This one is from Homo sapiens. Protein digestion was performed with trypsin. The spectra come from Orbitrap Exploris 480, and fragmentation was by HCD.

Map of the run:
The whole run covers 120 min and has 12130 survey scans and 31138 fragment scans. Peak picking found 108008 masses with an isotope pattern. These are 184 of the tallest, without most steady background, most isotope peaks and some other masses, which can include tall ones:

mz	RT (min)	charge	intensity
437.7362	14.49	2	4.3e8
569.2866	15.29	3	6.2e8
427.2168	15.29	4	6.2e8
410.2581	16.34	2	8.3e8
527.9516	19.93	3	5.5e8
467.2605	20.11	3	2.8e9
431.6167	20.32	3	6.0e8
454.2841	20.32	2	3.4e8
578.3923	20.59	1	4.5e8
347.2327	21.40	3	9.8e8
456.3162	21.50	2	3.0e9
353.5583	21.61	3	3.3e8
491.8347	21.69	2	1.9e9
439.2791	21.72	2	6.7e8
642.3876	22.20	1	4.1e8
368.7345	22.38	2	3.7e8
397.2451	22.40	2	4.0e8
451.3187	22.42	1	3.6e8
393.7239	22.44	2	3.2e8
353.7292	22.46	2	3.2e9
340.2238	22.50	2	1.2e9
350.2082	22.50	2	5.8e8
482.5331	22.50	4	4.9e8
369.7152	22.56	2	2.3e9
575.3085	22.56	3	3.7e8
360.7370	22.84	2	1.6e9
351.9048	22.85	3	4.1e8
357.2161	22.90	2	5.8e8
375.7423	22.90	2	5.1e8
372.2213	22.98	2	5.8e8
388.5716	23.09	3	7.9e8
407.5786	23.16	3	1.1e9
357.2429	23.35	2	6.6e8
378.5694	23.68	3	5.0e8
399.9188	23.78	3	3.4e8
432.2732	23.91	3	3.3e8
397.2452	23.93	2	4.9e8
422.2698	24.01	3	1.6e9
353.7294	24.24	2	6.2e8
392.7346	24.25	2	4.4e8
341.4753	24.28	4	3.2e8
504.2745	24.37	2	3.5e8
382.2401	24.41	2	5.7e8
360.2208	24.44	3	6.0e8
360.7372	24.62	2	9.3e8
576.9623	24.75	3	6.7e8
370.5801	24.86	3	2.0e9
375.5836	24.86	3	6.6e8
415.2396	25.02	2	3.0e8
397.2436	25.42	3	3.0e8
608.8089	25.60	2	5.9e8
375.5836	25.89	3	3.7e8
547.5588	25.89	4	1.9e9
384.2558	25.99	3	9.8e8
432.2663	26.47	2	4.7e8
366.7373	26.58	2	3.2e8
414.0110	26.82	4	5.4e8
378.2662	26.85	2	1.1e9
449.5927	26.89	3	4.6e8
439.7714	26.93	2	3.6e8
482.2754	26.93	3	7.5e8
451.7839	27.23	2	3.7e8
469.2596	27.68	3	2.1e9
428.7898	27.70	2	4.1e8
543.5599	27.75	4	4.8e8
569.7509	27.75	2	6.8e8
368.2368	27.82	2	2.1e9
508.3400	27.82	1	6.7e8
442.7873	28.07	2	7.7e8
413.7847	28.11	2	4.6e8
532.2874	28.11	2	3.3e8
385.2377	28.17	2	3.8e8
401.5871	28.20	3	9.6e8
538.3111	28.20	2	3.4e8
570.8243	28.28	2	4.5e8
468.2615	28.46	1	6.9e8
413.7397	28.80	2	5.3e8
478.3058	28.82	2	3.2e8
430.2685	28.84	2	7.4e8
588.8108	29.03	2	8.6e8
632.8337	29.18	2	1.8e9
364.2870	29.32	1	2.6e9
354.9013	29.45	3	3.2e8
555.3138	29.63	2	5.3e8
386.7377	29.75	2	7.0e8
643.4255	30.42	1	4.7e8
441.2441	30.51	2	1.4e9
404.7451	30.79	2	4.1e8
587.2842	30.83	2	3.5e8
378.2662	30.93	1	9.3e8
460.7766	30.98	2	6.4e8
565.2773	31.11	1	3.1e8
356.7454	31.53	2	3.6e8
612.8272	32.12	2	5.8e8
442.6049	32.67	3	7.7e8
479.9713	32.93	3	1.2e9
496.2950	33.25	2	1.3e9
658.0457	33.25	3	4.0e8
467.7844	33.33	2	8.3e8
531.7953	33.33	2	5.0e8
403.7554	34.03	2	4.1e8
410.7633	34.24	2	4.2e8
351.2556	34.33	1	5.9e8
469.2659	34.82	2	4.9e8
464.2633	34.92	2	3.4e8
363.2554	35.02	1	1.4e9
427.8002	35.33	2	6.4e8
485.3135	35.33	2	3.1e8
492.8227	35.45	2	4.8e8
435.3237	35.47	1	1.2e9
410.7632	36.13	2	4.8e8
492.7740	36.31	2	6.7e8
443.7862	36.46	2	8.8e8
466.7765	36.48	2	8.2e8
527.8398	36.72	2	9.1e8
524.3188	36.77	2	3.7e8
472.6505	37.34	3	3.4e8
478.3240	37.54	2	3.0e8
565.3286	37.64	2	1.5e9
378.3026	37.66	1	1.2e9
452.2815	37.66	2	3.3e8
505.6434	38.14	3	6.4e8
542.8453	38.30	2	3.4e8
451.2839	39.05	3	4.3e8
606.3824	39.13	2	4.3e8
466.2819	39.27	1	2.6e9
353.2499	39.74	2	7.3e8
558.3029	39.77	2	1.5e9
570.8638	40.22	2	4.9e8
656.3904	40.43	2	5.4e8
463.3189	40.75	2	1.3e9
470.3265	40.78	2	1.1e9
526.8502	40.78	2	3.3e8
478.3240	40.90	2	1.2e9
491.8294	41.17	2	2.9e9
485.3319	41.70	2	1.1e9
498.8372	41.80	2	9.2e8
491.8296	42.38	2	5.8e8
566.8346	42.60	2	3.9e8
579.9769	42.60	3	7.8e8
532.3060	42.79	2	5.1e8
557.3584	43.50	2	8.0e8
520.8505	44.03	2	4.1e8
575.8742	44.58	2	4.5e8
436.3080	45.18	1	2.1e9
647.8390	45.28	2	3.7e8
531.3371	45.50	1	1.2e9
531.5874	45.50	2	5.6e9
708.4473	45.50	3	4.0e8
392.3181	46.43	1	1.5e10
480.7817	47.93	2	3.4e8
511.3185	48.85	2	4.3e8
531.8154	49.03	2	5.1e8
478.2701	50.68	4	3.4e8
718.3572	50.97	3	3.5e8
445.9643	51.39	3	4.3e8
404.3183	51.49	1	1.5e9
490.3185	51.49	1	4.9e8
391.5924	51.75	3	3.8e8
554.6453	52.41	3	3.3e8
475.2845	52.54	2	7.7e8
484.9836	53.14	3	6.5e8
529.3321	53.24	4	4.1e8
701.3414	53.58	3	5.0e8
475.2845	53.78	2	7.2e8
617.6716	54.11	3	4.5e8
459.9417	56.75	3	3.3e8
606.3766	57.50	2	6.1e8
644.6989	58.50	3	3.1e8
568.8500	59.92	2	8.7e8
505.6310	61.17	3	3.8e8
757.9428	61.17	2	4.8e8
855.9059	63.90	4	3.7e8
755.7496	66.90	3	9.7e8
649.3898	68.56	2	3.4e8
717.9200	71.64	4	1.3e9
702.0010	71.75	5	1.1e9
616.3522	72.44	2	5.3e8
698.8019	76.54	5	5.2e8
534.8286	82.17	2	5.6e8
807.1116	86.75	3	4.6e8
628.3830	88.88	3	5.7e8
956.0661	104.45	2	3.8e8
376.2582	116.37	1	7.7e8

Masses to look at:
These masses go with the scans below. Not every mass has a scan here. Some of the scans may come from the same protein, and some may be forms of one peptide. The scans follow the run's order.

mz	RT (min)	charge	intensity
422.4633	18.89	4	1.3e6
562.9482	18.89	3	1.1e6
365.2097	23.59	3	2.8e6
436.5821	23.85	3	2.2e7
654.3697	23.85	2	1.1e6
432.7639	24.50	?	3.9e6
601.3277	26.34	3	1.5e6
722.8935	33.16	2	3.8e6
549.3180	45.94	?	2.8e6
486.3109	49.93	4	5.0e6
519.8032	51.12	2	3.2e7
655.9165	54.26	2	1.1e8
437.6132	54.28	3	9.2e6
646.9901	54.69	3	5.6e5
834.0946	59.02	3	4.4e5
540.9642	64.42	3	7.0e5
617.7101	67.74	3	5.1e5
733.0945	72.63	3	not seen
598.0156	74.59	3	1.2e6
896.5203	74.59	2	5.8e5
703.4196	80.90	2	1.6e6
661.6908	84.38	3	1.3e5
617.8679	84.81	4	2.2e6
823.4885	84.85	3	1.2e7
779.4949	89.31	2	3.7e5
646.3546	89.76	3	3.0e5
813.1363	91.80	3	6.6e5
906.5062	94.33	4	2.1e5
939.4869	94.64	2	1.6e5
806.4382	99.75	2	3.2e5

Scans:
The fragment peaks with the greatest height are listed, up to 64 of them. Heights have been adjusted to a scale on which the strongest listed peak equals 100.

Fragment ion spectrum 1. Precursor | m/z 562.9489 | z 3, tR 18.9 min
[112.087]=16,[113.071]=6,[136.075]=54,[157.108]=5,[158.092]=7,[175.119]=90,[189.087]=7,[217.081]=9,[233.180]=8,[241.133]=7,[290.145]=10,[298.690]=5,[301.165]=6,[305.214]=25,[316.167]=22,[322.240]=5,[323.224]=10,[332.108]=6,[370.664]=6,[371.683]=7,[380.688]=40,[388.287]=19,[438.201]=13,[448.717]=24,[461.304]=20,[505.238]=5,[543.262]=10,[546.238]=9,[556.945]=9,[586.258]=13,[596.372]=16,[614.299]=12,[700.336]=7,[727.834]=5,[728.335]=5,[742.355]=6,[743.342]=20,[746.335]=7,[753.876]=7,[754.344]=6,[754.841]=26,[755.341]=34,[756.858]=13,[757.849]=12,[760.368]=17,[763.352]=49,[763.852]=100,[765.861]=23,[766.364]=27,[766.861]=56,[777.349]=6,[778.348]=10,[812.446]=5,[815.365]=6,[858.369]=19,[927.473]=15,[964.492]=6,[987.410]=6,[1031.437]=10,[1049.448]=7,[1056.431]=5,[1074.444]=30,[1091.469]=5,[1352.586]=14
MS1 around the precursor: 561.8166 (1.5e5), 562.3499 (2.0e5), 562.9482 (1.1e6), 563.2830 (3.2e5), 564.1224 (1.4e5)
Peak annotations:
y1 +R 175.119
y2 +D 290.145
y5^2 +ANR 316.167
y6 +E 760.368
y6^2 380.688
y7^2 +D 438.201
y9 +SE 1091.469
y9^2 546.238
b2 +YK[TMTpro] 596.372
b2^2 298.690
b4 +SE 812.446
b5 +D 927.473
b10^2 756.858
y1-H2O 157.108
y1-NH3 158.092
y4-NH3 543.262
y5-NH3 614.299
y6-H2O 742.355
y6-NH3 743.342
y6-H2O^2 371.683
y7-NH3 858.369
y8-NH3 987.410
y9-NH3 1074.444
y10-NH3^2 753.876
precursor-H2O^3 556.945
int. SE-CO 189.087
int. SE 217.081
int. SED 332.108
immonium R-NH3 112.087
immonium Y 136.075
cleaved tag 305.214
Best match: YK[TMTpro]SEDEANRDR
ID confidence: high, 99%
Close rivals: none
Protein: Heat shock-related 70 kDa protein 2 (HSPA2, P54652)

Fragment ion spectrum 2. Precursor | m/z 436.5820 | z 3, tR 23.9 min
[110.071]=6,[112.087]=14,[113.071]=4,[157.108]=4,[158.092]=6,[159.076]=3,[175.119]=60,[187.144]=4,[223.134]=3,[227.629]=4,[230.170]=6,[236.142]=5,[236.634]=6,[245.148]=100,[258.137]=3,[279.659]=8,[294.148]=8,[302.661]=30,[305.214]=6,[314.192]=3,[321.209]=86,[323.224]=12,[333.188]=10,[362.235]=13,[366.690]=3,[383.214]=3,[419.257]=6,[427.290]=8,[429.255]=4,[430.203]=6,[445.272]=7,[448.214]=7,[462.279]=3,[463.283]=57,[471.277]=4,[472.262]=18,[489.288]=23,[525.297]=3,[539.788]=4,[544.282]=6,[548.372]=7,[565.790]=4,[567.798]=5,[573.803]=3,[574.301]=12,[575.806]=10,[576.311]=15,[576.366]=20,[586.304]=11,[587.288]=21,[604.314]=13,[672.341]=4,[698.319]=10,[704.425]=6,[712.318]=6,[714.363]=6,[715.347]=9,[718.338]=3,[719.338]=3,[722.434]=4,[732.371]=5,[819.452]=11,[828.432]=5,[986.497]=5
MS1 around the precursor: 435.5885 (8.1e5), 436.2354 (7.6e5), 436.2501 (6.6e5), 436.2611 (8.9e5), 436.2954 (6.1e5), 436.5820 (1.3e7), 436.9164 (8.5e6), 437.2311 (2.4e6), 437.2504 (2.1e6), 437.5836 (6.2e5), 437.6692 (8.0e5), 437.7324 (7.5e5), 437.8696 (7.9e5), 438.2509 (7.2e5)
Peak annotations:
y1 +R 175.119
y4 +GTR 489.288
y4^2 245.148
y5 +D 604.314
y5^2 302.661
y6 +Q 732.371
y6^2 366.690
b1 +[TMTpro]-G 362.235
b2 +T 463.283
b3 +L 576.366
b4 +Q 704.425
b5 +D 819.452
y1-H2O 157.108
y1-NH3 158.092
y2-NH3 314.192
y4-H2O 471.277
y4-NH3 472.262
y4-H2O^2 236.142
y4-NH3^2 236.634
y5-H2O 586.304
y5-NH3 587.288
y5-NH3^2 294.148
y6-H2O 714.363
y6-NH3 715.347
y7-NH3 828.432
b2-H2O 445.272
a3 548.372
int. GT 159.076
int. DGTR 430.203
immonium R-NH3 112.087
cleaved tag 305.214
Best match: [TMTpro]-GTLQDGTRR
ID confidence: high, 99%
Close rivals: none
Protein: All-trans-retinol dehydrogenase [NAD(+)] ADH1B (ADH1B, P00325) (or a close relative)

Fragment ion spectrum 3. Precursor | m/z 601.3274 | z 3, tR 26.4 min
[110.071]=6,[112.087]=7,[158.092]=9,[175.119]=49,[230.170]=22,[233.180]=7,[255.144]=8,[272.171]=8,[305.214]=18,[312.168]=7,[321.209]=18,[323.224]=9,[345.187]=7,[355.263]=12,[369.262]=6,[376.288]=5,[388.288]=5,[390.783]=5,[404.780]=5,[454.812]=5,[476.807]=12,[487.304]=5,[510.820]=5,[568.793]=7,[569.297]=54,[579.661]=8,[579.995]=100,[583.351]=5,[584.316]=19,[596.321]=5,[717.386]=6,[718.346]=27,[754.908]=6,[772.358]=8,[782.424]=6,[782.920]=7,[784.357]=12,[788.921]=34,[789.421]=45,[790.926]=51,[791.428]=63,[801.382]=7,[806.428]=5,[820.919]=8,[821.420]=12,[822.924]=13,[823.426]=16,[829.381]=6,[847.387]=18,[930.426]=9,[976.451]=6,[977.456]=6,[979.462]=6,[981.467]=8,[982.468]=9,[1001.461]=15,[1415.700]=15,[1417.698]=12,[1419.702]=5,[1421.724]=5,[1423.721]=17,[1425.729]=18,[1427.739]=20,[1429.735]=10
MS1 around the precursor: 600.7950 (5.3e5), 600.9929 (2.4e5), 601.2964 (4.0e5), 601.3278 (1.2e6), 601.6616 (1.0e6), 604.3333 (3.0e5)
Peak annotations:
y1 +R 175.119
y7 718.346
y8 +Q[Deamidated] 847.387
b1^2 +[TMTpro]-K[TMTpro] 369.262
b2^2 +A 404.780
y1-NH3 158.092
y8-H2O 829.381
y9-CH4SO 930.426
y10-CH4SO 1001.461
precursor-CH4SO^3 579.995
immonium R-NH3 112.087
cleaved tag 305.214
Best match: [TMTpro]-K[TMTpro]AM[Oxidation]Q[Deamidated]GAGTQER
ID confidence: medium, 70%
Close rivals: none
Protein: Annexin A7 (ANXA7, P20073), if the peptide is right

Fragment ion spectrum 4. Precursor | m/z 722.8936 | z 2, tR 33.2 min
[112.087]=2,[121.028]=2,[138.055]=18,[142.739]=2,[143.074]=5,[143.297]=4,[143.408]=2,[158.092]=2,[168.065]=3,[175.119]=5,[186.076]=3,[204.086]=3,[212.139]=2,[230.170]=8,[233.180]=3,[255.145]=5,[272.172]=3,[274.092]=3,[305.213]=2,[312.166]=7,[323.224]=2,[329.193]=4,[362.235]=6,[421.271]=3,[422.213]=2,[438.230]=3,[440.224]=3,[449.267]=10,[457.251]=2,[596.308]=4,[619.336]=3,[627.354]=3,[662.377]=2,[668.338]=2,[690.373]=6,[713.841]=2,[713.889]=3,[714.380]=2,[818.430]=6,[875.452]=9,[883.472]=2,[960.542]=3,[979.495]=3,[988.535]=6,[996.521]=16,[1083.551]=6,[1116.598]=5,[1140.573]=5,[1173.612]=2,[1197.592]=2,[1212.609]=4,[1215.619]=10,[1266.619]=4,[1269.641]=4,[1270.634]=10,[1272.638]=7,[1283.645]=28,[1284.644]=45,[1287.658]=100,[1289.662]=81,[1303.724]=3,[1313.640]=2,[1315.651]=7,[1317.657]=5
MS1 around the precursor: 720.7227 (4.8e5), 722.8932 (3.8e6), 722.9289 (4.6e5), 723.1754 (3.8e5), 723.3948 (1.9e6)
Peak annotations:
y1 +R 175.119
y2 +P 272.172
y3 +G 329.193
y4 +Q 457.251
y6 +GL 627.354
y9 +GAQ 883.472
y10 +P[Oxidation] 996.521
y11 +S 1083.551
b1 +[TMTpro]-G 362.235
b2 +S 449.267
b4 +P[Oxidation]G 619.336
b5 +A 690.373
b6 +Q 818.430
b7 +G 875.452
b8 +L 988.535
b9 +Q 1116.598
b10 +G 1173.612
y1-NH3 158.092
y2-NH3 255.145
y3-NH3 312.166
y4-NH3 440.224
y10-NH3 979.495
a2 421.271
a5 662.377
a8 960.542
precursor-H2O^2 713.889
precursor-NH3^2 714.380
immonium R-NH3 112.087
cleaved tag 305.213
Best match: [TMTpro]-GSP[Oxidation]GAQGLQGPR
ID confidence: fairly high, 90%
Close rivals: none
Protein: Collagen alpha-1(II) chain (COL2A1, P02458)

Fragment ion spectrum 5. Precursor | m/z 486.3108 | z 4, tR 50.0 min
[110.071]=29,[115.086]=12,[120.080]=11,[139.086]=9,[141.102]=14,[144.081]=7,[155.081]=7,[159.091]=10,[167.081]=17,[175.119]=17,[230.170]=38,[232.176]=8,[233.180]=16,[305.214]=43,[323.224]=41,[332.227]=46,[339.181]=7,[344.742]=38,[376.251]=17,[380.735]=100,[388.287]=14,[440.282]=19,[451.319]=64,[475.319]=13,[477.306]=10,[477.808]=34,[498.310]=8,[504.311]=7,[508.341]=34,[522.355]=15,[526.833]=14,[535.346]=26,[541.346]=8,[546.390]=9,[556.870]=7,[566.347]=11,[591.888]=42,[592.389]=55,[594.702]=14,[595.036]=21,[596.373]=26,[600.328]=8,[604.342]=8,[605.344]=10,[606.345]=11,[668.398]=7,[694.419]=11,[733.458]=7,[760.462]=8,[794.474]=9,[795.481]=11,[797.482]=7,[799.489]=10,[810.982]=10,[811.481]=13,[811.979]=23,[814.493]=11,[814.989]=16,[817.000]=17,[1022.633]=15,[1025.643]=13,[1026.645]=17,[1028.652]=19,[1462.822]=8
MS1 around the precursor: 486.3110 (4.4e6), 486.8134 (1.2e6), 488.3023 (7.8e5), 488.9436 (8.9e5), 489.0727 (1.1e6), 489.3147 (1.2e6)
Peak annotations:
y1 +K[TMTpro] 451.319
y2 +D 566.347
y5^2 +AK[TMTpro]L 591.888
b1 +[TMTpro]-A 376.251
b3^2 +LR 323.224
b4 +D 760.462
b4^2 380.735
cleaved tag 305.214
y5^2 13C 592.389
Best match: [TMTpro]-ALRDAK[TMTpro]LDK[TMTpro]
ID confidence: high, 98%
Close rivals: none
Protein: Heat shock cognate 71 kDa protein (HSPA8, P11142) (or a close relative)

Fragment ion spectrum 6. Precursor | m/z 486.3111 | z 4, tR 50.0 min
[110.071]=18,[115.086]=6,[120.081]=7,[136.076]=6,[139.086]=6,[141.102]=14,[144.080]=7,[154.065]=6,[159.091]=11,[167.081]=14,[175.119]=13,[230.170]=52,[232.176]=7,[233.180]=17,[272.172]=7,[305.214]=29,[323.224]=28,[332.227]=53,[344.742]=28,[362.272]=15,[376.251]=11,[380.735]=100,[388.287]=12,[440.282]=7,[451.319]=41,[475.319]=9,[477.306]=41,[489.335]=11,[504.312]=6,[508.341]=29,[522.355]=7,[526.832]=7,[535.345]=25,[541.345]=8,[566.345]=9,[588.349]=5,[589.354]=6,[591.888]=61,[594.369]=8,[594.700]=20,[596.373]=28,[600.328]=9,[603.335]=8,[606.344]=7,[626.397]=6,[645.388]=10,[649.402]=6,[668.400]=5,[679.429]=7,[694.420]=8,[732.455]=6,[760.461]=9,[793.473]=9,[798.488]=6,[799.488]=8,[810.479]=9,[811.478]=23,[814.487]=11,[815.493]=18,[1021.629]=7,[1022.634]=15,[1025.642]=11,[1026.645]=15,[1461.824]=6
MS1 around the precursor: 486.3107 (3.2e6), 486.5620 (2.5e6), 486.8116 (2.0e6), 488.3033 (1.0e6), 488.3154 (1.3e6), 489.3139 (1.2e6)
Same precursor as scan 5 and at about the same time. Recurring here: that scan's b1, b3^2, b4, b4^2, y1, y2 and y5^2.
Peak annotations:
y1 +K[TMTpro] 451.319
y2 +D 566.345
y3 +L 679.429
y5^2 +AK[TMTpro] 591.888
y6^2 +D 649.402
b1 +[TMTpro]-A 376.251
b2 +L 489.335
b3^2 +R 323.224
b4 +D 760.461
b4^2 380.735
int. DAK[TMTpro]L 732.455
cleaved tag 305.214
Best match: [TMTpro]-ALRDAK[TMTpro]LDK[TMTpro]
ID confidence: high, 99%
Close rivals: none
Protein: Heat shock cognate 71 kDa protein (HSPA8, P11142) (or a close relative)

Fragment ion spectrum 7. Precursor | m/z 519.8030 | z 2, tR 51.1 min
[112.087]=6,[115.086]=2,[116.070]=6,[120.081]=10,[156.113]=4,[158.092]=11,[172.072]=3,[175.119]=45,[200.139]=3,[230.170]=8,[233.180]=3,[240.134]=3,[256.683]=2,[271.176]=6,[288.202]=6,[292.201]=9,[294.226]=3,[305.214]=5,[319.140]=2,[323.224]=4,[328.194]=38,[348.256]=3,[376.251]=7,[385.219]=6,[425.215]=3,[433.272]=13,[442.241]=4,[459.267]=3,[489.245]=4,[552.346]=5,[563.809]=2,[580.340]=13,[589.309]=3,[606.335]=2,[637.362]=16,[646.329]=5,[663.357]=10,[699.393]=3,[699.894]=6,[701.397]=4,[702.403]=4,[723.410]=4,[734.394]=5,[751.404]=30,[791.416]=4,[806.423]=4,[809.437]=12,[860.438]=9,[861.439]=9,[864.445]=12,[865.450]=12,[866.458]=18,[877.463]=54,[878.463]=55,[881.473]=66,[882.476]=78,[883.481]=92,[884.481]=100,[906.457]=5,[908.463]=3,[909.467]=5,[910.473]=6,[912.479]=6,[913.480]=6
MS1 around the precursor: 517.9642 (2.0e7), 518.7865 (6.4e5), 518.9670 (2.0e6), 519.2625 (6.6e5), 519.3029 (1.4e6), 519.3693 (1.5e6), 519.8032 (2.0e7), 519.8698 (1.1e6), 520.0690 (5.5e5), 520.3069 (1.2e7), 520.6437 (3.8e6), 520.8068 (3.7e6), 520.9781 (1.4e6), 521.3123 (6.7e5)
Peak annotations:
y1 +R 175.119
y2 +L 288.202
y4 +GN 459.267
y5 +F 606.335
y6 +G 663.357
b1 +[TMTpro]-A 376.251
b2 +G 433.272
b3 +F 580.340
b4 +G 637.362
b5 +N 751.404
y1-NH3 158.092
y2-NH3 271.176
y3-NH3 385.219
y4-NH3 442.241
y5-NH3 589.309
y6-NH3 646.329
a1 348.256
a3 552.346
a5 723.410
int. FGN 319.140
immonium R-NH3 112.087
immonium F 120.081
cleaved tag 305.214
Best match: [TMTpro]-AGFGNLR
ID confidence: high, 99%
Close rivals: none
Protein: Fibroleukin (FGL2, Q14314) (or a close relative)

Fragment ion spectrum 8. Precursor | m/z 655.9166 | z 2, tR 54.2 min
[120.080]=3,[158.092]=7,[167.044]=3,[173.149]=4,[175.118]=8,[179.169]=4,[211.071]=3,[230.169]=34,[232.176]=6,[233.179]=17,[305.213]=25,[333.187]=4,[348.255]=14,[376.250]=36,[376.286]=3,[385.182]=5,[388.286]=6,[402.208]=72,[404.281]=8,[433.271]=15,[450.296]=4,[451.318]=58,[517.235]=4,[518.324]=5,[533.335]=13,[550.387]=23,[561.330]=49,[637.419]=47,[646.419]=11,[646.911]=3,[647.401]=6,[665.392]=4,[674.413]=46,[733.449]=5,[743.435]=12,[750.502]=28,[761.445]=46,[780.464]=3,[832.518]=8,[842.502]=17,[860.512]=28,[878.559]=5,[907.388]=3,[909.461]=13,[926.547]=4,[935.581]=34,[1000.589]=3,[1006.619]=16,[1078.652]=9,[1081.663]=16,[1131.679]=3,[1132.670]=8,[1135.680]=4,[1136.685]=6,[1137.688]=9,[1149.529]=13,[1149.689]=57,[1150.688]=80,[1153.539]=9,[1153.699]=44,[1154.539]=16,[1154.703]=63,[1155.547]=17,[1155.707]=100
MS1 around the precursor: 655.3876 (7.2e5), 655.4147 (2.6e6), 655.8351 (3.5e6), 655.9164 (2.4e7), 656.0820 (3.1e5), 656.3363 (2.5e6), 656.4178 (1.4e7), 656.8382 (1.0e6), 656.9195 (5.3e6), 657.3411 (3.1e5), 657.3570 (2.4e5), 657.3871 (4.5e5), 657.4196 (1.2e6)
Peak annotations:
y1 +K[TMTpro] 451.318
y2 +V 550.387
y3 +S 637.419
y4 +L 750.502
y5 +Q 878.559
y6 +G 935.581
b1 +[TMTpro]-A 376.250
b2 +G 433.271
b3 +Q 561.330
b4 +L 674.413
b5 +S 761.445
b6 +V 860.512
b5-H2O 743.435
b6-H2O 842.502
a1 348.255
a3 533.335
a4 646.419
a5 733.449
a6 832.518
precursor-H2O^2 646.911
precursor-NH3^2 647.401
cleaved tag 305.213
Best match: [TMTpro]-AGQLSVK[TMTpro]
ID confidence: high, 99%
Close rivals: none
Protein: Complement component C8 gamma chain (C8G, P07360)

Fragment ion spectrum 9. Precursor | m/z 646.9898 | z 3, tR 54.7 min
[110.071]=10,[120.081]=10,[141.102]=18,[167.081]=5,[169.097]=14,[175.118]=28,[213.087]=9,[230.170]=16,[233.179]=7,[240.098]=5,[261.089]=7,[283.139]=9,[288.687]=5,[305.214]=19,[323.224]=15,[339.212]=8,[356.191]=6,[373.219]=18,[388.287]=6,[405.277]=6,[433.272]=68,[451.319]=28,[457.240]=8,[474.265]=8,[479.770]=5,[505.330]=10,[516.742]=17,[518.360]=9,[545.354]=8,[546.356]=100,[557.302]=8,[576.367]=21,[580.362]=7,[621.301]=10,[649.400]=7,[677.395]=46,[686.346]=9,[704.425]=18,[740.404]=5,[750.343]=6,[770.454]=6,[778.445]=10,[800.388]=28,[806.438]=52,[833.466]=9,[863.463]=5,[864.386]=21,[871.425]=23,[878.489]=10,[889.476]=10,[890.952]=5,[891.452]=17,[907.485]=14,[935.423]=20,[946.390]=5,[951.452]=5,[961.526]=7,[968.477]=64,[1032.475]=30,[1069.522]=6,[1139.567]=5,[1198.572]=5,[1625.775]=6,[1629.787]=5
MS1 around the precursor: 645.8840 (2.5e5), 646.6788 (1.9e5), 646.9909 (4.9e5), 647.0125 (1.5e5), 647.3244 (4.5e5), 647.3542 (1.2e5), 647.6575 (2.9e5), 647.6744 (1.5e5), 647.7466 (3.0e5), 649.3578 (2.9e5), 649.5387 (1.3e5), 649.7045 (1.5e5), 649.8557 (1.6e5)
Peak annotations:
y1 +R 175.118
y3 +PT 373.219
y4 +T 474.265
y5 +M[Oxidation] 621.301
y6 +E 750.343
y7 +N 864.386
y8 +A 935.423
y9 +P 1032.475
y9^2 516.742
b1 +[TMTpro]-Q 433.272
b2 +L 546.356
b3 +M 677.395
b4 +E 806.438
b5 +T 907.485
y3-NH3 356.191
y4-NH3 457.240
y5-CH4SO 557.302
y6-CH4SO 686.346
y7-CH4SO 800.388
y8-CH4SO 871.425
y9-CH4SO 968.477
y10-CH4SO 1069.522
y11-CH4SO 1198.572
b5-H2O 889.476
a1 405.277
a2 518.360
a3 649.400
a4 778.445
int. PA-CO 141.102
int. PA 169.097
int. ME 261.089
int. PAN 283.139
cleaved tag 305.214
Best match: [TMTpro]-QLMETPANEM[Oxidation]TPTR
ID confidence: high, 99%
Close rivals: none
Protein: Cytosol aminopeptidase (LAP3, P28838)

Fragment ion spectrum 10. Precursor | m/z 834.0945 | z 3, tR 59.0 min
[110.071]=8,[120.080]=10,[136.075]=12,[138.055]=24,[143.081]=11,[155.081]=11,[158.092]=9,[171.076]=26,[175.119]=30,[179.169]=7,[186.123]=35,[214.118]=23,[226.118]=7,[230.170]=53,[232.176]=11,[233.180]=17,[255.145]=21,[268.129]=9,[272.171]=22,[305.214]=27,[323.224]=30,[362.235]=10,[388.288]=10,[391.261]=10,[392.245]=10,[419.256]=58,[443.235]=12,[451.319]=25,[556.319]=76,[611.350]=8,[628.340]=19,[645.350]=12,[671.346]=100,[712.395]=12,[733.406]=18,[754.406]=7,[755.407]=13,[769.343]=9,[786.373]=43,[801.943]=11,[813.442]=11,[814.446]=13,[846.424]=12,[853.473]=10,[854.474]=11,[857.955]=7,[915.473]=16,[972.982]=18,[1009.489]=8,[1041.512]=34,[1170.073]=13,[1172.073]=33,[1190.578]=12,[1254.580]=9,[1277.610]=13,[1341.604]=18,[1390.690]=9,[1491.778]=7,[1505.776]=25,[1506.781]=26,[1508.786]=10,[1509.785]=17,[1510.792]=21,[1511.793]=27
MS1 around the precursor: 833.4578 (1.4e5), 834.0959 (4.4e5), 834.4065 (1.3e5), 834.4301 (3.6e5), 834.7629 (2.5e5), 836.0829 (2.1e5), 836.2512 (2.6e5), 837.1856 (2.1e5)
Peak annotations:
y1 +R 175.119
y2 +P 272.171
y4 +GN 443.235
y5 +L 556.319
y6 +D 671.346
y7 +N[Deamidated] 786.373
y10 +C[Carbamidomethyl]LK[TMTpro] 1491.778
y15^2 1041.512
b1 +[TMTpro]-N 419.256
b3 +PE 645.350
b5 +SN 846.424
b6 +Y 1009.489
b9^2 +C[Carbamidomethyl]LK[TMTpro] 857.955
b10^2 +N[Deamidated] 915.473
b11^2 +D 972.982
y1-NH3 158.092
y2-NH3 255.145
y7-NH3 769.343
a1 391.261
immonium Y 136.075
cleaved tag 305.214
Best match: [TMTpro]-NPESNYC[Carbamidomethyl]LK[TMTpro]N[Deamidated]DLGNPR
ID confidence: high, 99%
Close rivals: none
Protein: All-trans-retinol dehydrogenase [NAD(+)] ADH1B (ADH1B, P00325) (or a close relative)

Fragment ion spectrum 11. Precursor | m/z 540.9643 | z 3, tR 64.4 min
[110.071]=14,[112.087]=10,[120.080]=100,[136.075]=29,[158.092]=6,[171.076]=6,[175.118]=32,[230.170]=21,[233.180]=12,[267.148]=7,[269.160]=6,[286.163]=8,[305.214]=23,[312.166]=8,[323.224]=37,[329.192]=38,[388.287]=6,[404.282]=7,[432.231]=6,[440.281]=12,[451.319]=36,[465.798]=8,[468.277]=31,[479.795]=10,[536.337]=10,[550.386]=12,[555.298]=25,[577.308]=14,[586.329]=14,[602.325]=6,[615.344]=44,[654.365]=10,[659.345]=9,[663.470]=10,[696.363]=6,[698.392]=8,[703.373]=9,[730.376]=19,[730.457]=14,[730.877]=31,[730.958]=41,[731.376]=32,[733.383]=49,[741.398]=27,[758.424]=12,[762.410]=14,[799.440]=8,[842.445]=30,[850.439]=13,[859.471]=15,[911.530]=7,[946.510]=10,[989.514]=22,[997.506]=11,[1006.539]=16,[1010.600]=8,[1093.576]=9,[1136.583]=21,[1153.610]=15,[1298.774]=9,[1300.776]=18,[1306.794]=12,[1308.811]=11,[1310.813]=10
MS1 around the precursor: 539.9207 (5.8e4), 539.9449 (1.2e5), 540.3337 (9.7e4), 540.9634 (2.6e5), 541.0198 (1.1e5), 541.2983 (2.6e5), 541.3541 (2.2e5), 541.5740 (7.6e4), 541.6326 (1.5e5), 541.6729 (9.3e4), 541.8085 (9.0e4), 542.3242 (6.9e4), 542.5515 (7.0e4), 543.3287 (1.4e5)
Peak annotations:
y1 +R 175.118
y3 +PG 329.192
y7 758.424
y8 +T 859.471
y9 +F 1006.539
y10 +F 1153.610
y10^2 577.308
b1 +[TMTpro]-Y 468.277
b2 +F 615.344
b3 +F 762.410
b7 1136.583
y1-NH3 158.092
y3-NH3 312.166
y5-NH3 555.298
y6-NH3 654.365
y7-NH3 741.398
y8-NH3 842.445
y9-NH3 989.514
a1 440.281
immonium R-NH3 112.087
immonium F 120.080
immonium Y 136.075
cleaved tag 305.214
Best match: [TMTpro]-YFFTSVSRPGR
ID confidence: high, 99%
Close rivals: none
Protein: HLA class I histocompatibility antigen, A alpha chain (HLA-A, P04439)

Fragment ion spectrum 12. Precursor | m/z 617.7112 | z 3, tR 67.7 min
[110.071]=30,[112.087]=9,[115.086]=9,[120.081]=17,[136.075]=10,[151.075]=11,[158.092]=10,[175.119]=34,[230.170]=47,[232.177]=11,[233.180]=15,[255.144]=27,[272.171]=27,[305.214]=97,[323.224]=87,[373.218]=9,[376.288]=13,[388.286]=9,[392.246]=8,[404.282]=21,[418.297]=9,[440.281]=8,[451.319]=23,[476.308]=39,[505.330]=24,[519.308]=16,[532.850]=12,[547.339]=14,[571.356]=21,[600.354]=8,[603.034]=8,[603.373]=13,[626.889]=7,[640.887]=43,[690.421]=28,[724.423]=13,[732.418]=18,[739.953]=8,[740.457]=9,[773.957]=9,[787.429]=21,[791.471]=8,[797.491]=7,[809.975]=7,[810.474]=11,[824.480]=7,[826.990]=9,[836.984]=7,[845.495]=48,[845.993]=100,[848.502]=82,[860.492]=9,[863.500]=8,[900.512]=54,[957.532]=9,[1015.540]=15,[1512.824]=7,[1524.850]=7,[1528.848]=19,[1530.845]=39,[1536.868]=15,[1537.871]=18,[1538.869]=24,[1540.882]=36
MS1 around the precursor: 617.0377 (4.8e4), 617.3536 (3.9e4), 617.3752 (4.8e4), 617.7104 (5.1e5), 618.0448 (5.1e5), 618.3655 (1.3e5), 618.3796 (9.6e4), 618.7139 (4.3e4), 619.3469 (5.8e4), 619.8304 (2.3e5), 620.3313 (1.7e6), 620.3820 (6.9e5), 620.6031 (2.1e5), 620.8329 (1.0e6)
Peak annotations:
y1 +R 175.119
y2 +P 272.171
y3 +T 373.218
y5 +VV 571.356
y7 +SE 787.429
y8 +I 900.512
y9 +D 1015.540
y10^2 +K[TMTpro] 724.423
b1 +[TMTpro]-V 404.282
b3^2 +K[TMTpro]D 476.308
b4^2 +I 532.850
b6^2 +SE 640.887
b7^2 +V 690.421
b8^2 +V 739.953
y1-NH3 158.092
y2-NH3 255.144
a1 376.288
immonium R-NH3 112.087
cleaved tag 305.214
b8^2 13C 740.457
Best match: [TMTpro]-VK[TMTpro]DISEVVTPR
ID confidence: high, 99%
Close rivals: none
Protein: Complement factor B (CFB, P00751)

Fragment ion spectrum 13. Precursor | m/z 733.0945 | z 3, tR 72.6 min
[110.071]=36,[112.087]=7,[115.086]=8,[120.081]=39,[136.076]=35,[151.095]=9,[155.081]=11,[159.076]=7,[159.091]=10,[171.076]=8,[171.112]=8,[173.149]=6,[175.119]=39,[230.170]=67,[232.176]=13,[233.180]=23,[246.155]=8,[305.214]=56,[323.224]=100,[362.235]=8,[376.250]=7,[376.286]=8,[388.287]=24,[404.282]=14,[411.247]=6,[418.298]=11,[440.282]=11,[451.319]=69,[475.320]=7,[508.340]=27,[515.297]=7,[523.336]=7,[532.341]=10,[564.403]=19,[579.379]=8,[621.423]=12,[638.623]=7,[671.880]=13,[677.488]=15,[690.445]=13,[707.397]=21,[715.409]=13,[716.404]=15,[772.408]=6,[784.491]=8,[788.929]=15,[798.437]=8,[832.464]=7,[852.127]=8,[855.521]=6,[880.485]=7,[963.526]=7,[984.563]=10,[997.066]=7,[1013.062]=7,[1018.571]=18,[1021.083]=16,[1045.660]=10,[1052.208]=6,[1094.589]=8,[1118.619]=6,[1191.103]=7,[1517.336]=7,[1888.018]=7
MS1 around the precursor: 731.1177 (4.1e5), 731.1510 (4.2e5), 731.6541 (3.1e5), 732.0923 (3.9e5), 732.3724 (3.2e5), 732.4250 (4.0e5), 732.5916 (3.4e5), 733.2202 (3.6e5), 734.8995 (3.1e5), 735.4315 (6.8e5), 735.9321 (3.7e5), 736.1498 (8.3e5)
Peak annotations:
y1 +K[TMTpro] 451.319
y2 +G 508.340
y3 +L 621.423
y4 +Y 784.491
y5 +A 855.521
y6 +E 984.563
b3^2 +[TMTpro]-M[Dioxidation]K[TMTpro]E 515.297
b6^2 +IAE 671.880
b7^2 +A 707.397
b8^2 +Y 788.929
immonium Y 136.076
cleaved tag 305.214
Best match: [TMTpro]-M[Dioxidation]K[TMTpro]EIAEAYLGK[TMTpro]
ID confidence: fairly high, 90%
Close rivals: none
Protein: Heat shock cognate 71 kDa protein (HSPA8, P11142)

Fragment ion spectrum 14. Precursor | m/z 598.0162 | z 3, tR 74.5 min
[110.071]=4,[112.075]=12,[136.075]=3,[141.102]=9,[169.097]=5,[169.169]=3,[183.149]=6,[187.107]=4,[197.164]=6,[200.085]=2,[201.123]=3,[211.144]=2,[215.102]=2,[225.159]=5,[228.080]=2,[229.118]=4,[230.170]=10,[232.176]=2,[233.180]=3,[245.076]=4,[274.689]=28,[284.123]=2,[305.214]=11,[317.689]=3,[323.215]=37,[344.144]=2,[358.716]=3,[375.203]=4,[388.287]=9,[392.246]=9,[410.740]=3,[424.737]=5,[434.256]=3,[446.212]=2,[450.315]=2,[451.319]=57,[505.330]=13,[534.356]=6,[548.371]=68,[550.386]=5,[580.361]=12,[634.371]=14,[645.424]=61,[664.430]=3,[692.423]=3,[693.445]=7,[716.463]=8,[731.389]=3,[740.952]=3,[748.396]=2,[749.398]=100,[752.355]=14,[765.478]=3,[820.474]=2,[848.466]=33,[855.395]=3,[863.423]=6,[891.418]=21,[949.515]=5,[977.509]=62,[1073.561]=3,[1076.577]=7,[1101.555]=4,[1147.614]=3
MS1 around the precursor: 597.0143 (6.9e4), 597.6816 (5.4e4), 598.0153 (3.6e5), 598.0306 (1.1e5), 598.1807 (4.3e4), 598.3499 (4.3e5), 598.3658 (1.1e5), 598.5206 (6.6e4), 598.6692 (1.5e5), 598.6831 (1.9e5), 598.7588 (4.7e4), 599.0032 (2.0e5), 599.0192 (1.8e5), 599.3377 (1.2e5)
Peak annotations:
y1 +K[TMTpro] 451.319
y2 +P 548.371
y2^2 274.689
y3 +P 645.424
y3^2 323.215
y4 +A 716.463
b1 +[TMTpro]-S 392.246
b2 +I 505.330
b3 +E 634.371
b4 +D 749.398
b5 +V 848.466
b6 +E 977.509
b7 +V 1076.577
b8 +A 1147.614
b4-H2O 731.389
a5 820.474
a6 949.515
int. AP-CO 141.102
int. AP 169.097
int. DV-CO 187.107
int. VE-CO 201.123
int. DV 215.102
int. VE 229.118
int. ED 245.076
int. EDV 344.144
cleaved tag 305.214
Best match: [TMTpro]-SIEDVEVAPPK[TMTpro]
ID confidence: high, 99%
Close rivals: none
Protein: All-trans-retinol dehydrogenase [NAD(+)] ADH1B (ADH1B, P00325)

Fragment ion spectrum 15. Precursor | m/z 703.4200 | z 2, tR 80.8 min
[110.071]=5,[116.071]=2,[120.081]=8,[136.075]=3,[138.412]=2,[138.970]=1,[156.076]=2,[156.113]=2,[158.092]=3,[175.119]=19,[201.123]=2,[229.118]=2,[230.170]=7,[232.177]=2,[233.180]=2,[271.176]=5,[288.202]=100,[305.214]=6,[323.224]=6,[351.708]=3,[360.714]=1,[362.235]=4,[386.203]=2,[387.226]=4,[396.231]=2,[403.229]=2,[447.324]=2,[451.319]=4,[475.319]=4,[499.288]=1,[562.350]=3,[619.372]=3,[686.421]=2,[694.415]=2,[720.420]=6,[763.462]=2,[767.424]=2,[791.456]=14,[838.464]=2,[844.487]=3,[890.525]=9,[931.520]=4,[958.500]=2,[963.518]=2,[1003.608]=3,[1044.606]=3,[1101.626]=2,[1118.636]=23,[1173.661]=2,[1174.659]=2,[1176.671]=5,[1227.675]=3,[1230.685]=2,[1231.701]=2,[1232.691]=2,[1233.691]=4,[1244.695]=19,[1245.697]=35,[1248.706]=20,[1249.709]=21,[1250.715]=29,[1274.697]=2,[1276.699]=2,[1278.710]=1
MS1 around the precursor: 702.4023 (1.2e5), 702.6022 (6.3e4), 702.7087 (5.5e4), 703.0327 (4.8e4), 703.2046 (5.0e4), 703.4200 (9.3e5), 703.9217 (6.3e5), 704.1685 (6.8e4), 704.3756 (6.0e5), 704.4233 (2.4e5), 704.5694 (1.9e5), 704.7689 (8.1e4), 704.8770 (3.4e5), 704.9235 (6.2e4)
Peak annotations:
y1 +R 175.119
y2 +L 288.202
y3 +D 403.229
y6 +AVL 686.421
y8 +GT 844.487
y9 +S 931.520
y10 +L 1044.606
b1 +[TMTpro]-G 362.235
b2 +L 475.319
b3 +S 562.350
b4 +G 619.372
b5 +T 720.420
b6 +A 791.456
b7 +V 890.525
b8 +L 1003.608
b9 +D 1118.636
y1-NH3 158.092
y2-NH3 271.176
y3-NH3 386.203
y4-NH3 499.288
a2 447.324
a6 763.462
precursor-H2O^2 694.415
int. LS 201.123
int. LD 229.118
cleaved tag 305.214
Best match: [TMTpro]-GLSGTAVLDLR
ID confidence: high, 99%
Close rivals: none
Protein: Aminopeptidase B (RNPEP, Q9H4A4)

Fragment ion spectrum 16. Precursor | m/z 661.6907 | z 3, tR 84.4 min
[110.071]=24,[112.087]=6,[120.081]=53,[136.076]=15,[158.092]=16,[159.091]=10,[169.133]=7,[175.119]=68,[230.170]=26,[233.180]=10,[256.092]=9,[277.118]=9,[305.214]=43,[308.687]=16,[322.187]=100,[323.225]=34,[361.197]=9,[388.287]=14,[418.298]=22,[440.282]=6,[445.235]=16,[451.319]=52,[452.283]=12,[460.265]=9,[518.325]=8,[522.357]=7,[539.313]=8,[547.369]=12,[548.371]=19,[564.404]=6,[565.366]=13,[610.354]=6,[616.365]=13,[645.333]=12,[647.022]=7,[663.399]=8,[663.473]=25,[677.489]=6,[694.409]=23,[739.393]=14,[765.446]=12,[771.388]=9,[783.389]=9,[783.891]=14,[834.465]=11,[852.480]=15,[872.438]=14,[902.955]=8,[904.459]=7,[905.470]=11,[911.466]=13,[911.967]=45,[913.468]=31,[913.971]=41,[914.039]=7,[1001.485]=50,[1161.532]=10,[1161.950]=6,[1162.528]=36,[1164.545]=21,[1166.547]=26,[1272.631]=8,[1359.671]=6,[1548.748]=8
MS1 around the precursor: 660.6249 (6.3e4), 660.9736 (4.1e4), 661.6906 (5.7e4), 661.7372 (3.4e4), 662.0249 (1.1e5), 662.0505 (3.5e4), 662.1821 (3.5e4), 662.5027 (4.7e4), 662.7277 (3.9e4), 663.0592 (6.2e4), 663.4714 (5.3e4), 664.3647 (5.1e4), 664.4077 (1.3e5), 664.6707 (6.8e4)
Peak annotations:
y1 +R 175.119
y2 +W 361.197
y3 +V 460.265
y4 +R 616.365
y4^2 308.687
y7^2 +TGD 445.235
y11^2 645.333
y13^2 +FE 783.389
b1 +[TMTpro]-L 418.298
b2 +F 565.366
b3 +E 694.409
b4 +A 765.446
b5 +S 852.480
y1-NH3 158.092
y6-NH3 771.388
y7-NH3 872.438
y8-NH3 1001.485
y11-NH3 1272.631
y13-NH3 1548.748
b5-H2O 834.465
immonium R-NH3 112.087
immonium F 120.081
immonium W 159.091
cleaved tag 305.214
y13^2 13C 783.891
Best match: [TMTpro]-LFEASIETGDRVWR
ID confidence: high, 99%
Close rivals: none
Protein: Cytosol aminopeptidase (LAP3, P28838)

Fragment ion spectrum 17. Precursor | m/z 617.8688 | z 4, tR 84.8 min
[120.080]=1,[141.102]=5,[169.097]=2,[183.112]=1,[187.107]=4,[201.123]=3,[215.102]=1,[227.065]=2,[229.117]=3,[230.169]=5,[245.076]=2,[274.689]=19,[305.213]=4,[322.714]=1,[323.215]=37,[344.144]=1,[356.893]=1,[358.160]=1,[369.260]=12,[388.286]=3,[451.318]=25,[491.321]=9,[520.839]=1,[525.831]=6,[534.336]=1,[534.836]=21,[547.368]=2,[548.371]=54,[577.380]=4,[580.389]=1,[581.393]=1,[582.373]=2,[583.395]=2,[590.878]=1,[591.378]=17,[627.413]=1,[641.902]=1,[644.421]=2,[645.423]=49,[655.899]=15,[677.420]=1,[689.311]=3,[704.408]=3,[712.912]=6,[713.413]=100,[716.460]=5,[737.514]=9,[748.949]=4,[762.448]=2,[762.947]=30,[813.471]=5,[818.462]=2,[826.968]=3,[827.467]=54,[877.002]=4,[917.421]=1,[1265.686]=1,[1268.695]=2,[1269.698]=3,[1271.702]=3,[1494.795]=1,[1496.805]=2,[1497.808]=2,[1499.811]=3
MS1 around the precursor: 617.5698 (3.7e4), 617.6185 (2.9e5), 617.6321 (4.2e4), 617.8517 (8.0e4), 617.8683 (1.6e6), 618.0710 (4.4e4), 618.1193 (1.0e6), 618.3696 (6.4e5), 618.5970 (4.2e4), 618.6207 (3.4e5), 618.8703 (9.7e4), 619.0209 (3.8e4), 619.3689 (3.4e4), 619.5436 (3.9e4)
Relative to scan 14, this peptide measures about 676.42 Da heavier. The peaks in common include that scan's y1, y2, y2^2, y3, y3^2 and y4.
Peak annotations:
y1 +K[TMTpro] 451.318
y2 +P 548.371
y2^2 274.689
y3 +P 645.423
y3^2 323.215
y4 +A 716.460
b1 +[TMTpro]-K[TMTpro] 737.514
b1^2 369.260
b3^2 +PF 491.321
b4^2 +S 534.836
b5^2 +I 591.378
b6^2 +E 655.899
b7^2 +D 713.413
b8^2 +V 762.947
b9^2 +E 827.467
b10^2 +V 877.002
y3-H2O 627.413
y9-H2O 1269.698
b4-H2O^2 525.831
b5-H2O^2 582.373
b7-H2O^2 704.408
b9-H2O^2 818.462
int. AP-CO 141.102
int. AP 169.097
int. SI-H2O 183.112
int. DV-CO 187.107
int. SI 201.123
int. DV 215.102
int. ED-H2O 227.065
int. VE 229.117
int. ED 245.076
int. EDV 344.144
int. IED 358.160
int. PFSIED 689.311
immonium F 120.080
cleaved tag 305.213
Best match: [TMTpro]-K[TMTpro]PFSIEDVEVAPPK[TMTpro]
ID confidence: high, 99%
Close rivals: none
Protein: All-trans-retinol dehydrogenase [NAD(+)] ADH1B (ADH1B, P00325)

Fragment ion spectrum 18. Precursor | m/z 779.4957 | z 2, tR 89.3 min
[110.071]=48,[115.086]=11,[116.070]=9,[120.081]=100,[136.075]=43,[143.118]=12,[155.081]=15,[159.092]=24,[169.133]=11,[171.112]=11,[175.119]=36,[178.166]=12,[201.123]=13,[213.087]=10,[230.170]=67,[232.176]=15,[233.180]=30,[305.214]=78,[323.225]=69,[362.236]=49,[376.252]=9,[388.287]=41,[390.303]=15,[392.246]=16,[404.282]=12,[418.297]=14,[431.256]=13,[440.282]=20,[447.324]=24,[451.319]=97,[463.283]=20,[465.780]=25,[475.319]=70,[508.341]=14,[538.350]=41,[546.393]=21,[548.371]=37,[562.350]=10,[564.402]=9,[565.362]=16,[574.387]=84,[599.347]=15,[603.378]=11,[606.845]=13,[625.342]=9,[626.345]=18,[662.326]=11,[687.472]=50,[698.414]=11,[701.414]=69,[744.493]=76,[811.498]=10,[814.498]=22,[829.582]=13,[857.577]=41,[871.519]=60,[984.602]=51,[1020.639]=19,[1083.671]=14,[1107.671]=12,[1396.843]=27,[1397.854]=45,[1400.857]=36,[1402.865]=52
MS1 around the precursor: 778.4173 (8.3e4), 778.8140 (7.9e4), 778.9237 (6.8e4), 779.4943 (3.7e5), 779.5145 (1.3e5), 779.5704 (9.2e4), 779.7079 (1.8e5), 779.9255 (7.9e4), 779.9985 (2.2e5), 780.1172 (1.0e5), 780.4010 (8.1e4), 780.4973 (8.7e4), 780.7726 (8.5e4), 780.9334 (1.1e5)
Peak annotations:
y1 +K[TMTpro] 451.319
y2 +S 538.350
y3 +Y 701.414
y4 +I 814.498
y5 +G 871.519
y6 +L 984.602
y7 +V 1083.671
b1 +[TMTpro]-G 362.236
b2 +L 475.319
b3 +V 574.387
b4 +L 687.472
b5 +G 744.493
b6 +I 857.577
b7 +Y 1020.639
b8 +S 1107.671
a2 447.324
a3 546.393
a6 829.582
int. LG-CO 143.118
int. LG 171.112
immonium Y 136.075
cleaved tag 305.214
Best match: [TMTpro]-GLVLGIYSK[TMTpro]
ID confidence: high, 99%
Close rivals: none
Protein: Cytosol aminopeptidase (LAP3, P28838)

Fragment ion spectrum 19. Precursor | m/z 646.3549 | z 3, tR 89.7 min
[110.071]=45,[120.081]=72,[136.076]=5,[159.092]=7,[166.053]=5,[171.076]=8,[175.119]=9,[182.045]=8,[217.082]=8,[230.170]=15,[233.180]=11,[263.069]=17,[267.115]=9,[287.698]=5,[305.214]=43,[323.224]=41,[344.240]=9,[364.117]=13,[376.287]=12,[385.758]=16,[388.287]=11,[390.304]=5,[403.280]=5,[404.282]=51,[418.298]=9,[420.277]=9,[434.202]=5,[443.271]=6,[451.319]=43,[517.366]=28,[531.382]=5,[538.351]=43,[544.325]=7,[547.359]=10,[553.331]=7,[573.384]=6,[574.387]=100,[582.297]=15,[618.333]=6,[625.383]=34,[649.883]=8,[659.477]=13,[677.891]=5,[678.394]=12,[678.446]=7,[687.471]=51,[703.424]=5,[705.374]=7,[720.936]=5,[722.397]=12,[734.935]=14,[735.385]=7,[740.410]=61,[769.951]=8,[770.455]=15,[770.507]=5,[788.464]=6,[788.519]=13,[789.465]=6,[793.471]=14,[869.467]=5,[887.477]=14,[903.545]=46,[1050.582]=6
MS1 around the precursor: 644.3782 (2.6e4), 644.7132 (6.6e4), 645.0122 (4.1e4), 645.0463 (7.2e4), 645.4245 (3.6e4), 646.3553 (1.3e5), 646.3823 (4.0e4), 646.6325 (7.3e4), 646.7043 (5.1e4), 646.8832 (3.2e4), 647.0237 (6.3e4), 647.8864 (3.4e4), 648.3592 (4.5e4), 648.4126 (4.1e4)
Peak annotations:
y1 +K[TMTpro] 451.319
y2 +S 538.351
y3 +S 625.383
y4 +D 740.410
y5 +F 887.477
b1 +[TMTpro]-V 404.282
b2 +L 517.366
b3 +G 574.387
b4 +I 687.471
b5 +T 788.519
b6 +D 903.545
b7 +M[Oxidation] 1050.582
y4-H2O 722.397
y5-H2O 869.467
b5-H2O 770.507
a1 376.287
a4 659.477
int. TD 217.082
int. DM[Oxidation] 263.069
int. TDM[Oxidation] 364.117
immonium F 120.081
cleaved tag 305.214
Best match: [TMTpro]-VLGITDM[Oxidation]FDSSK[TMTpro]
ID confidence: high, 99%
Close rivals: none
Protein: Glia-derived nexin (SERPINE2, P07093)

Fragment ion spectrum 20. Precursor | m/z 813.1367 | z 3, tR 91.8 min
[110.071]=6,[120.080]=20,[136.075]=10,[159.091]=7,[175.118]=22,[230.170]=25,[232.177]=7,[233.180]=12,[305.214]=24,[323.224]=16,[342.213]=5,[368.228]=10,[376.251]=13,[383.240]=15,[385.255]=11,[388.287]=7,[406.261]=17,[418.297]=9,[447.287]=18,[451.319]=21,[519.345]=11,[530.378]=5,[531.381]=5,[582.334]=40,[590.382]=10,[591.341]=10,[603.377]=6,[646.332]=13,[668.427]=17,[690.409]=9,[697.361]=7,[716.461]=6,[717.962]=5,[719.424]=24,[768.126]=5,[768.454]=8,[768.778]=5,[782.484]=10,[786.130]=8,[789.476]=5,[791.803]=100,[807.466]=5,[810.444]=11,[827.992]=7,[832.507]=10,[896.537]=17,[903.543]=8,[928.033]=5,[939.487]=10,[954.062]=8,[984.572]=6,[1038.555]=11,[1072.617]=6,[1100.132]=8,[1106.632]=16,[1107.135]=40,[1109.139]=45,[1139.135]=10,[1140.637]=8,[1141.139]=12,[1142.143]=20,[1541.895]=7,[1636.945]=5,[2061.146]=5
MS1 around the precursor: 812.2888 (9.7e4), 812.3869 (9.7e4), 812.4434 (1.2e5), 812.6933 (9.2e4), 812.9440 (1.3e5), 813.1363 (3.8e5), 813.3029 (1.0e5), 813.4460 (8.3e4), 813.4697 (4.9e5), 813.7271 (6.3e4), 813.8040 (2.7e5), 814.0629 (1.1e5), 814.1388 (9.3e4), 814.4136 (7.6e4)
Peak annotations:
y1 +R 175.118
y3 +PL 385.255
y5 +NM[Oxidation] 646.332
b1 +[TMTpro]-T 406.261
b2 +L 519.345
b3 +A 590.382
b4 +E 719.424
b5 +I 832.507
b6 +A 903.543
b7^2 +K[TMTpro] 668.427
b8^2 +V 717.962
b9^2 +E 782.484
b11^2 +LD 896.537
y3-NH3 368.228
y5-CH4SO 582.334
y6-CH4SO 697.361
y7-CH4SO 810.444
y8-CH4SO 939.487
y9-CH4SO 1038.555
y11-CH4SO 1541.895
precursor-CH4SO^3 791.803
precursor-NH3^3 807.466
cleaved tag 305.214
Best match: [TMTpro]-TLAEIAK[TMTpro]VELDNM[Oxidation]PLR
ID confidence: high, 99%
Close rivals: none
Protein: Non-POU domain-containing octamer-binding protein (NONO, Q15233)

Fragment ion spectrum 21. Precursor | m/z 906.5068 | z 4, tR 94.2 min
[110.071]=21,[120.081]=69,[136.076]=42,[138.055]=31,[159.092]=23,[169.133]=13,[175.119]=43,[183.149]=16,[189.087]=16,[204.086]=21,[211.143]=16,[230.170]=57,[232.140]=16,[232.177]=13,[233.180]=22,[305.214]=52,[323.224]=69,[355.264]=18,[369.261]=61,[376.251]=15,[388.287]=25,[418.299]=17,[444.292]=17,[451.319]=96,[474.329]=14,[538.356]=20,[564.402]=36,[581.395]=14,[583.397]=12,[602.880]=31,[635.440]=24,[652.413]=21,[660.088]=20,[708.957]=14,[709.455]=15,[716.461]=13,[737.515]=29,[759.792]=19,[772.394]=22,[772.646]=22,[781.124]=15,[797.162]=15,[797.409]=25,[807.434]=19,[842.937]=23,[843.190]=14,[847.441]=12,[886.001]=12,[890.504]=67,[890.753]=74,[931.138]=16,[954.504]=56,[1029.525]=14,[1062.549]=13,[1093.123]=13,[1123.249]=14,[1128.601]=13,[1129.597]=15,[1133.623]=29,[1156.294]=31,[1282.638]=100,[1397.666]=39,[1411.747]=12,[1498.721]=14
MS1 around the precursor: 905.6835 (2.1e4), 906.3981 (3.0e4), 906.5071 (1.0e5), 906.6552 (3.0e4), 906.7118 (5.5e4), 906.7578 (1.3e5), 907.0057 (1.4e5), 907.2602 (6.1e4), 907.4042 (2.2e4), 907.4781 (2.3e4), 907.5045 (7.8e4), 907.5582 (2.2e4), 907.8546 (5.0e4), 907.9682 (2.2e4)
Peak annotations:
y1 +R 175.119
y2 +G 232.140
y4 +VI 444.292
y7 +SFE 807.434
y8 +F 954.504
y12 1282.638
y13 +D 1397.666
y14 +T 1498.721
b1 +[TMTpro]-K[TMTpro] 737.515
b1^2 369.261
b3^2 +PI 474.329
b4^2 +Q 538.356
b5^2 +E 602.880
b6^2 +V 652.413
b7^2 +L 708.957
b9^3 +K[TMTpro]E 660.088
b12^3 +M[Oxidation]TD 781.124
b16^3 890.504
immonium F 120.081
cleaved tag 305.214
b7^2 13C 709.455
Best match: [TMTpro]-K[TMTpro]PIQEVLK[TMTpro]EM[Oxidation]TDGGVDFSFEVIGR
ID confidence: high, 98%
Close rivals: none
Protein: All-trans-retinol dehydrogenase [NAD(+)] ADH1B (ADH1B, P00325) (or a close relative)

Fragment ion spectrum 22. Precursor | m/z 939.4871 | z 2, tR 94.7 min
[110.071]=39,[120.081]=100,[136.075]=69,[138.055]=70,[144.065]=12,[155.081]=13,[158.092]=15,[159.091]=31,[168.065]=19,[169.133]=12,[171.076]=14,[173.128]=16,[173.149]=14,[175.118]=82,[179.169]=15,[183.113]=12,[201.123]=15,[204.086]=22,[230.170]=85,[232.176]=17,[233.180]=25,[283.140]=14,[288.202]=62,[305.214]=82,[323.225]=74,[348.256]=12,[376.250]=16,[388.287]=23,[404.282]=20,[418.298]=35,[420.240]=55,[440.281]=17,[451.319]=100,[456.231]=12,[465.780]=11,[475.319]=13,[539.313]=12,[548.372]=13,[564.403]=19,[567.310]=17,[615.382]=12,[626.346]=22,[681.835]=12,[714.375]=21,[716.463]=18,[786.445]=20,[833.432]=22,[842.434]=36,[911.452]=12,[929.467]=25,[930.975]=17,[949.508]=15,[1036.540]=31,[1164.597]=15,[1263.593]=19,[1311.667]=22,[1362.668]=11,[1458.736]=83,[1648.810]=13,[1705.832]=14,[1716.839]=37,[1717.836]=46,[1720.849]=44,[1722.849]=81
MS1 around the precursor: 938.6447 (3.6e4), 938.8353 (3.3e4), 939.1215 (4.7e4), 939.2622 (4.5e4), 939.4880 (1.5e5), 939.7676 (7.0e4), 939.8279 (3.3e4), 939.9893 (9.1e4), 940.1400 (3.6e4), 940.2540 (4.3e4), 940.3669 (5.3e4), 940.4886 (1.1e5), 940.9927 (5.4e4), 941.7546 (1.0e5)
Peak annotations:
y1 +R 175.118
y2 +L 288.202
y5 +VVE 615.382
y7 +GN 786.445
y8 +Y 949.508
y9 +S 1036.540
y10 +Q 1164.597
y11 +F 1311.667
y12 +F 1458.736
b1 +[TMTpro]-D 420.240
b2 +F 567.310
b3 +F 714.375
b4 +Q 842.434
b5 +S 929.467
b8 +YGN 1263.593
b9 +V 1362.668
y1-NH3 158.092
b5-H2O 911.452
a2 539.313
precursor-NH3^2 930.975
immonium F 120.081
immonium Y 136.075
cleaved tag 305.214
Best match: [TMTpro]-DFFQSYGNVVELR
ID confidence: high, 99%
Close rivals: none
Protein: Ras GTPase-activating protein-binding protein 1 (G3BP1, Q13283)

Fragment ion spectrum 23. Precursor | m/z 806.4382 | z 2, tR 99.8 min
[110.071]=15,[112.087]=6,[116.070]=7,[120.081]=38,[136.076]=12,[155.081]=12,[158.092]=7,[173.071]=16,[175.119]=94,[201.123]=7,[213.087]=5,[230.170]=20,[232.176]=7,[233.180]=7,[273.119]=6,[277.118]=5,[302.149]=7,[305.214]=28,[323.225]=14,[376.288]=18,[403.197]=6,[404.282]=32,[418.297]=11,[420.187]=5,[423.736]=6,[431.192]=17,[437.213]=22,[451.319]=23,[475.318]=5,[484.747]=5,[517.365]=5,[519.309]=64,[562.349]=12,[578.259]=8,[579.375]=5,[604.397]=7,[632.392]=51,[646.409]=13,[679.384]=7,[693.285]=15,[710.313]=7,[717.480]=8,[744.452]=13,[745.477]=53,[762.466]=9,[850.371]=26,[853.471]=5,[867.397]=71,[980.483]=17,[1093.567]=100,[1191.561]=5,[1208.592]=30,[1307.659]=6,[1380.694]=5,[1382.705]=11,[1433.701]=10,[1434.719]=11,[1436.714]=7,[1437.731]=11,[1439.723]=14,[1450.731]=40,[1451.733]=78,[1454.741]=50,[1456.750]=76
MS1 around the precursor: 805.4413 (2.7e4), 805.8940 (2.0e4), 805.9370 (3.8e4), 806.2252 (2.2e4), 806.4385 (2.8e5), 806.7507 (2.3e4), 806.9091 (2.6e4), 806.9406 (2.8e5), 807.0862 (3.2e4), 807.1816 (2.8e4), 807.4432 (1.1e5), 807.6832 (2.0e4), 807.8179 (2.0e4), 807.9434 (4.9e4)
Peak annotations:
y1 +R 175.119
y3 +FD 437.213
y7 867.397
y8 +I 980.483
y9 +I 1093.567
y10 +D 1208.592
b1 +[TMTpro]-V 404.282
b2 +D 519.309
b3 +I 632.392
b4 +I 745.477
y1-NH3 158.092
y2-NH3 273.119
y3-NH3 420.187
y7-NH3 850.371
y10-NH3 1191.561
a1 376.288
a3 604.397
a4 717.480
int. PG 155.081
int. FE 277.118
int. PGF 302.149
int. PGFE 431.192
int. PGFEF 578.259
int. PGFEFD 693.285
immonium R-NH3 112.087
immonium F 120.081
cleaved tag 305.214
Best match: [TMTpro]-VDIIPGFEFDR
ID confidence: high, 99%
Close rivals: none
Protein: Aminopeptidase B (RNPEP, Q9H4A4)

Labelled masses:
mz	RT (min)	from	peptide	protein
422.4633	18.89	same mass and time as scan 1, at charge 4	YK[TMTpro]SEDEANRDR	HSPA2
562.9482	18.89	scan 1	YK[TMTpro]SEDEANRDR	HSPA2
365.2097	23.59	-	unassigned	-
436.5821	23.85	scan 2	[TMTpro]-GTLQDGTRR	ADH1B (or a close relative)
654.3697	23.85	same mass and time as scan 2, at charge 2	[TMTpro]-GTLQDGTRR	ADH1B (or a close relative)
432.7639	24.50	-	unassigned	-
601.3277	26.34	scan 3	[TMTpro]-K[TMTpro]AM[Oxidation]Q[Deamidated]GAGTQER (uncertain)	ANXA7, if the peptide is right
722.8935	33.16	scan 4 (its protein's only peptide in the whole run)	[TMTpro]-GSP[Oxidation]GAQGLQGPR	COL2A1 (rests on one peptide)
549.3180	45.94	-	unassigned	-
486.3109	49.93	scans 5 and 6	[TMTpro]-ALRDAK[TMTpro]LDK[TMTpro]	HSPA8 (or a close relative)
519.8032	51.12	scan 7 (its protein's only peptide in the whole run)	[TMTpro]-AGFGNLR	FGL2 (or a close relative) (rests on one peptide)
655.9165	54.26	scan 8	[TMTpro]-AGQLSVK[TMTpro]	C8G
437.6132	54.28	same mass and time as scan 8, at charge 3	[TMTpro]-AGQLSVK[TMTpro]	C8G
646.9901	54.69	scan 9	[TMTpro]-QLMETPANEM[Oxidation]TPTR	LAP3
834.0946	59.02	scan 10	[TMTpro]-NPESNYC[Carbamidomethyl]LK[TMTpro]N[Deamidated]DLGNPR	ADH1B (or a close relative)
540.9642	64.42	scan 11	[TMTpro]-YFFTSVSRPGR	HLA-A
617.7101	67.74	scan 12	[TMTpro]-VK[TMTpro]DISEVVTPR	CFB
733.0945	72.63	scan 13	[TMTpro]-M[Dioxidation]K[TMTpro]EIAEAYLGK[TMTpro]	HSPA8
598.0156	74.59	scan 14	[TMTpro]-SIEDVEVAPPK[TMTpro]	ADH1B
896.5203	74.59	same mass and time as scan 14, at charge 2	[TMTpro]-SIEDVEVAPPK[TMTpro]	ADH1B
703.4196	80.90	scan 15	[TMTpro]-GLSGTAVLDLR	RNPEP
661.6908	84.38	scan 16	[TMTpro]-LFEASIETGDRVWR	LAP3
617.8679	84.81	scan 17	[TMTpro]-K[TMTpro]PFSIEDVEVAPPK[TMTpro]	ADH1B
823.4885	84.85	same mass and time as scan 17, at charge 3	[TMTpro]-K[TMTpro]PFSIEDVEVAPPK[TMTpro]	ADH1B
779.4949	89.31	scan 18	[TMTpro]-GLVLGIYSK[TMTpro]	LAP3
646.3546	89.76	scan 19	[TMTpro]-VLGITDM[Oxidation]FDSSK[TMTpro]	SERPINE2
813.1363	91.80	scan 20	[TMTpro]-TLAEIAK[TMTpro]VELDNM[Oxidation]PLR	NONO
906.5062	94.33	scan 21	[TMTpro]-K[TMTpro]PIQEVLK[TMTpro]EM[Oxidation]TDGGVDFSFEVIGR	ADH1B (or a close relative)
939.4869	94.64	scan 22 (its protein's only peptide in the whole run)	[TMTpro]-DFFQSYGNVVELR	G3BP1 (rests on one peptide)
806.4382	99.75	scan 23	[TMTpro]-VDIIPGFEFDR	RNPEP

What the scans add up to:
- Scans 2, 10, 14, 17 and 21: 5 peptides of All-trans-retinol dehydrogenase [NAD(+)] ADH1B (ADH1B, P00325). These scans cover residues 20-33, 106-130 and 249-272 of its 375 residues. 3 of the peptides could also come from a close relative.
- Scans 5, 6 and 13: 2 peptides of Heat shock cognate 71 kDa protein (HSPA8, P11142). These scans cover residues 127-137 and 320-328 of its 646 residues. 1 of the peptides could also come from a close relative.
- Scans 9, 16 and 18: 3 peptides of Cytosol aminopeptidase (LAP3, P28838). These scans cover residues 35-43, 201-214 and 418-431 of its 519 residues.
- Scans 15 and 23: 2 peptides of Aminopeptidase B (RNPEP, Q9H4A4). These scans cover residues 58-68 and 471-481 of its 650 residues.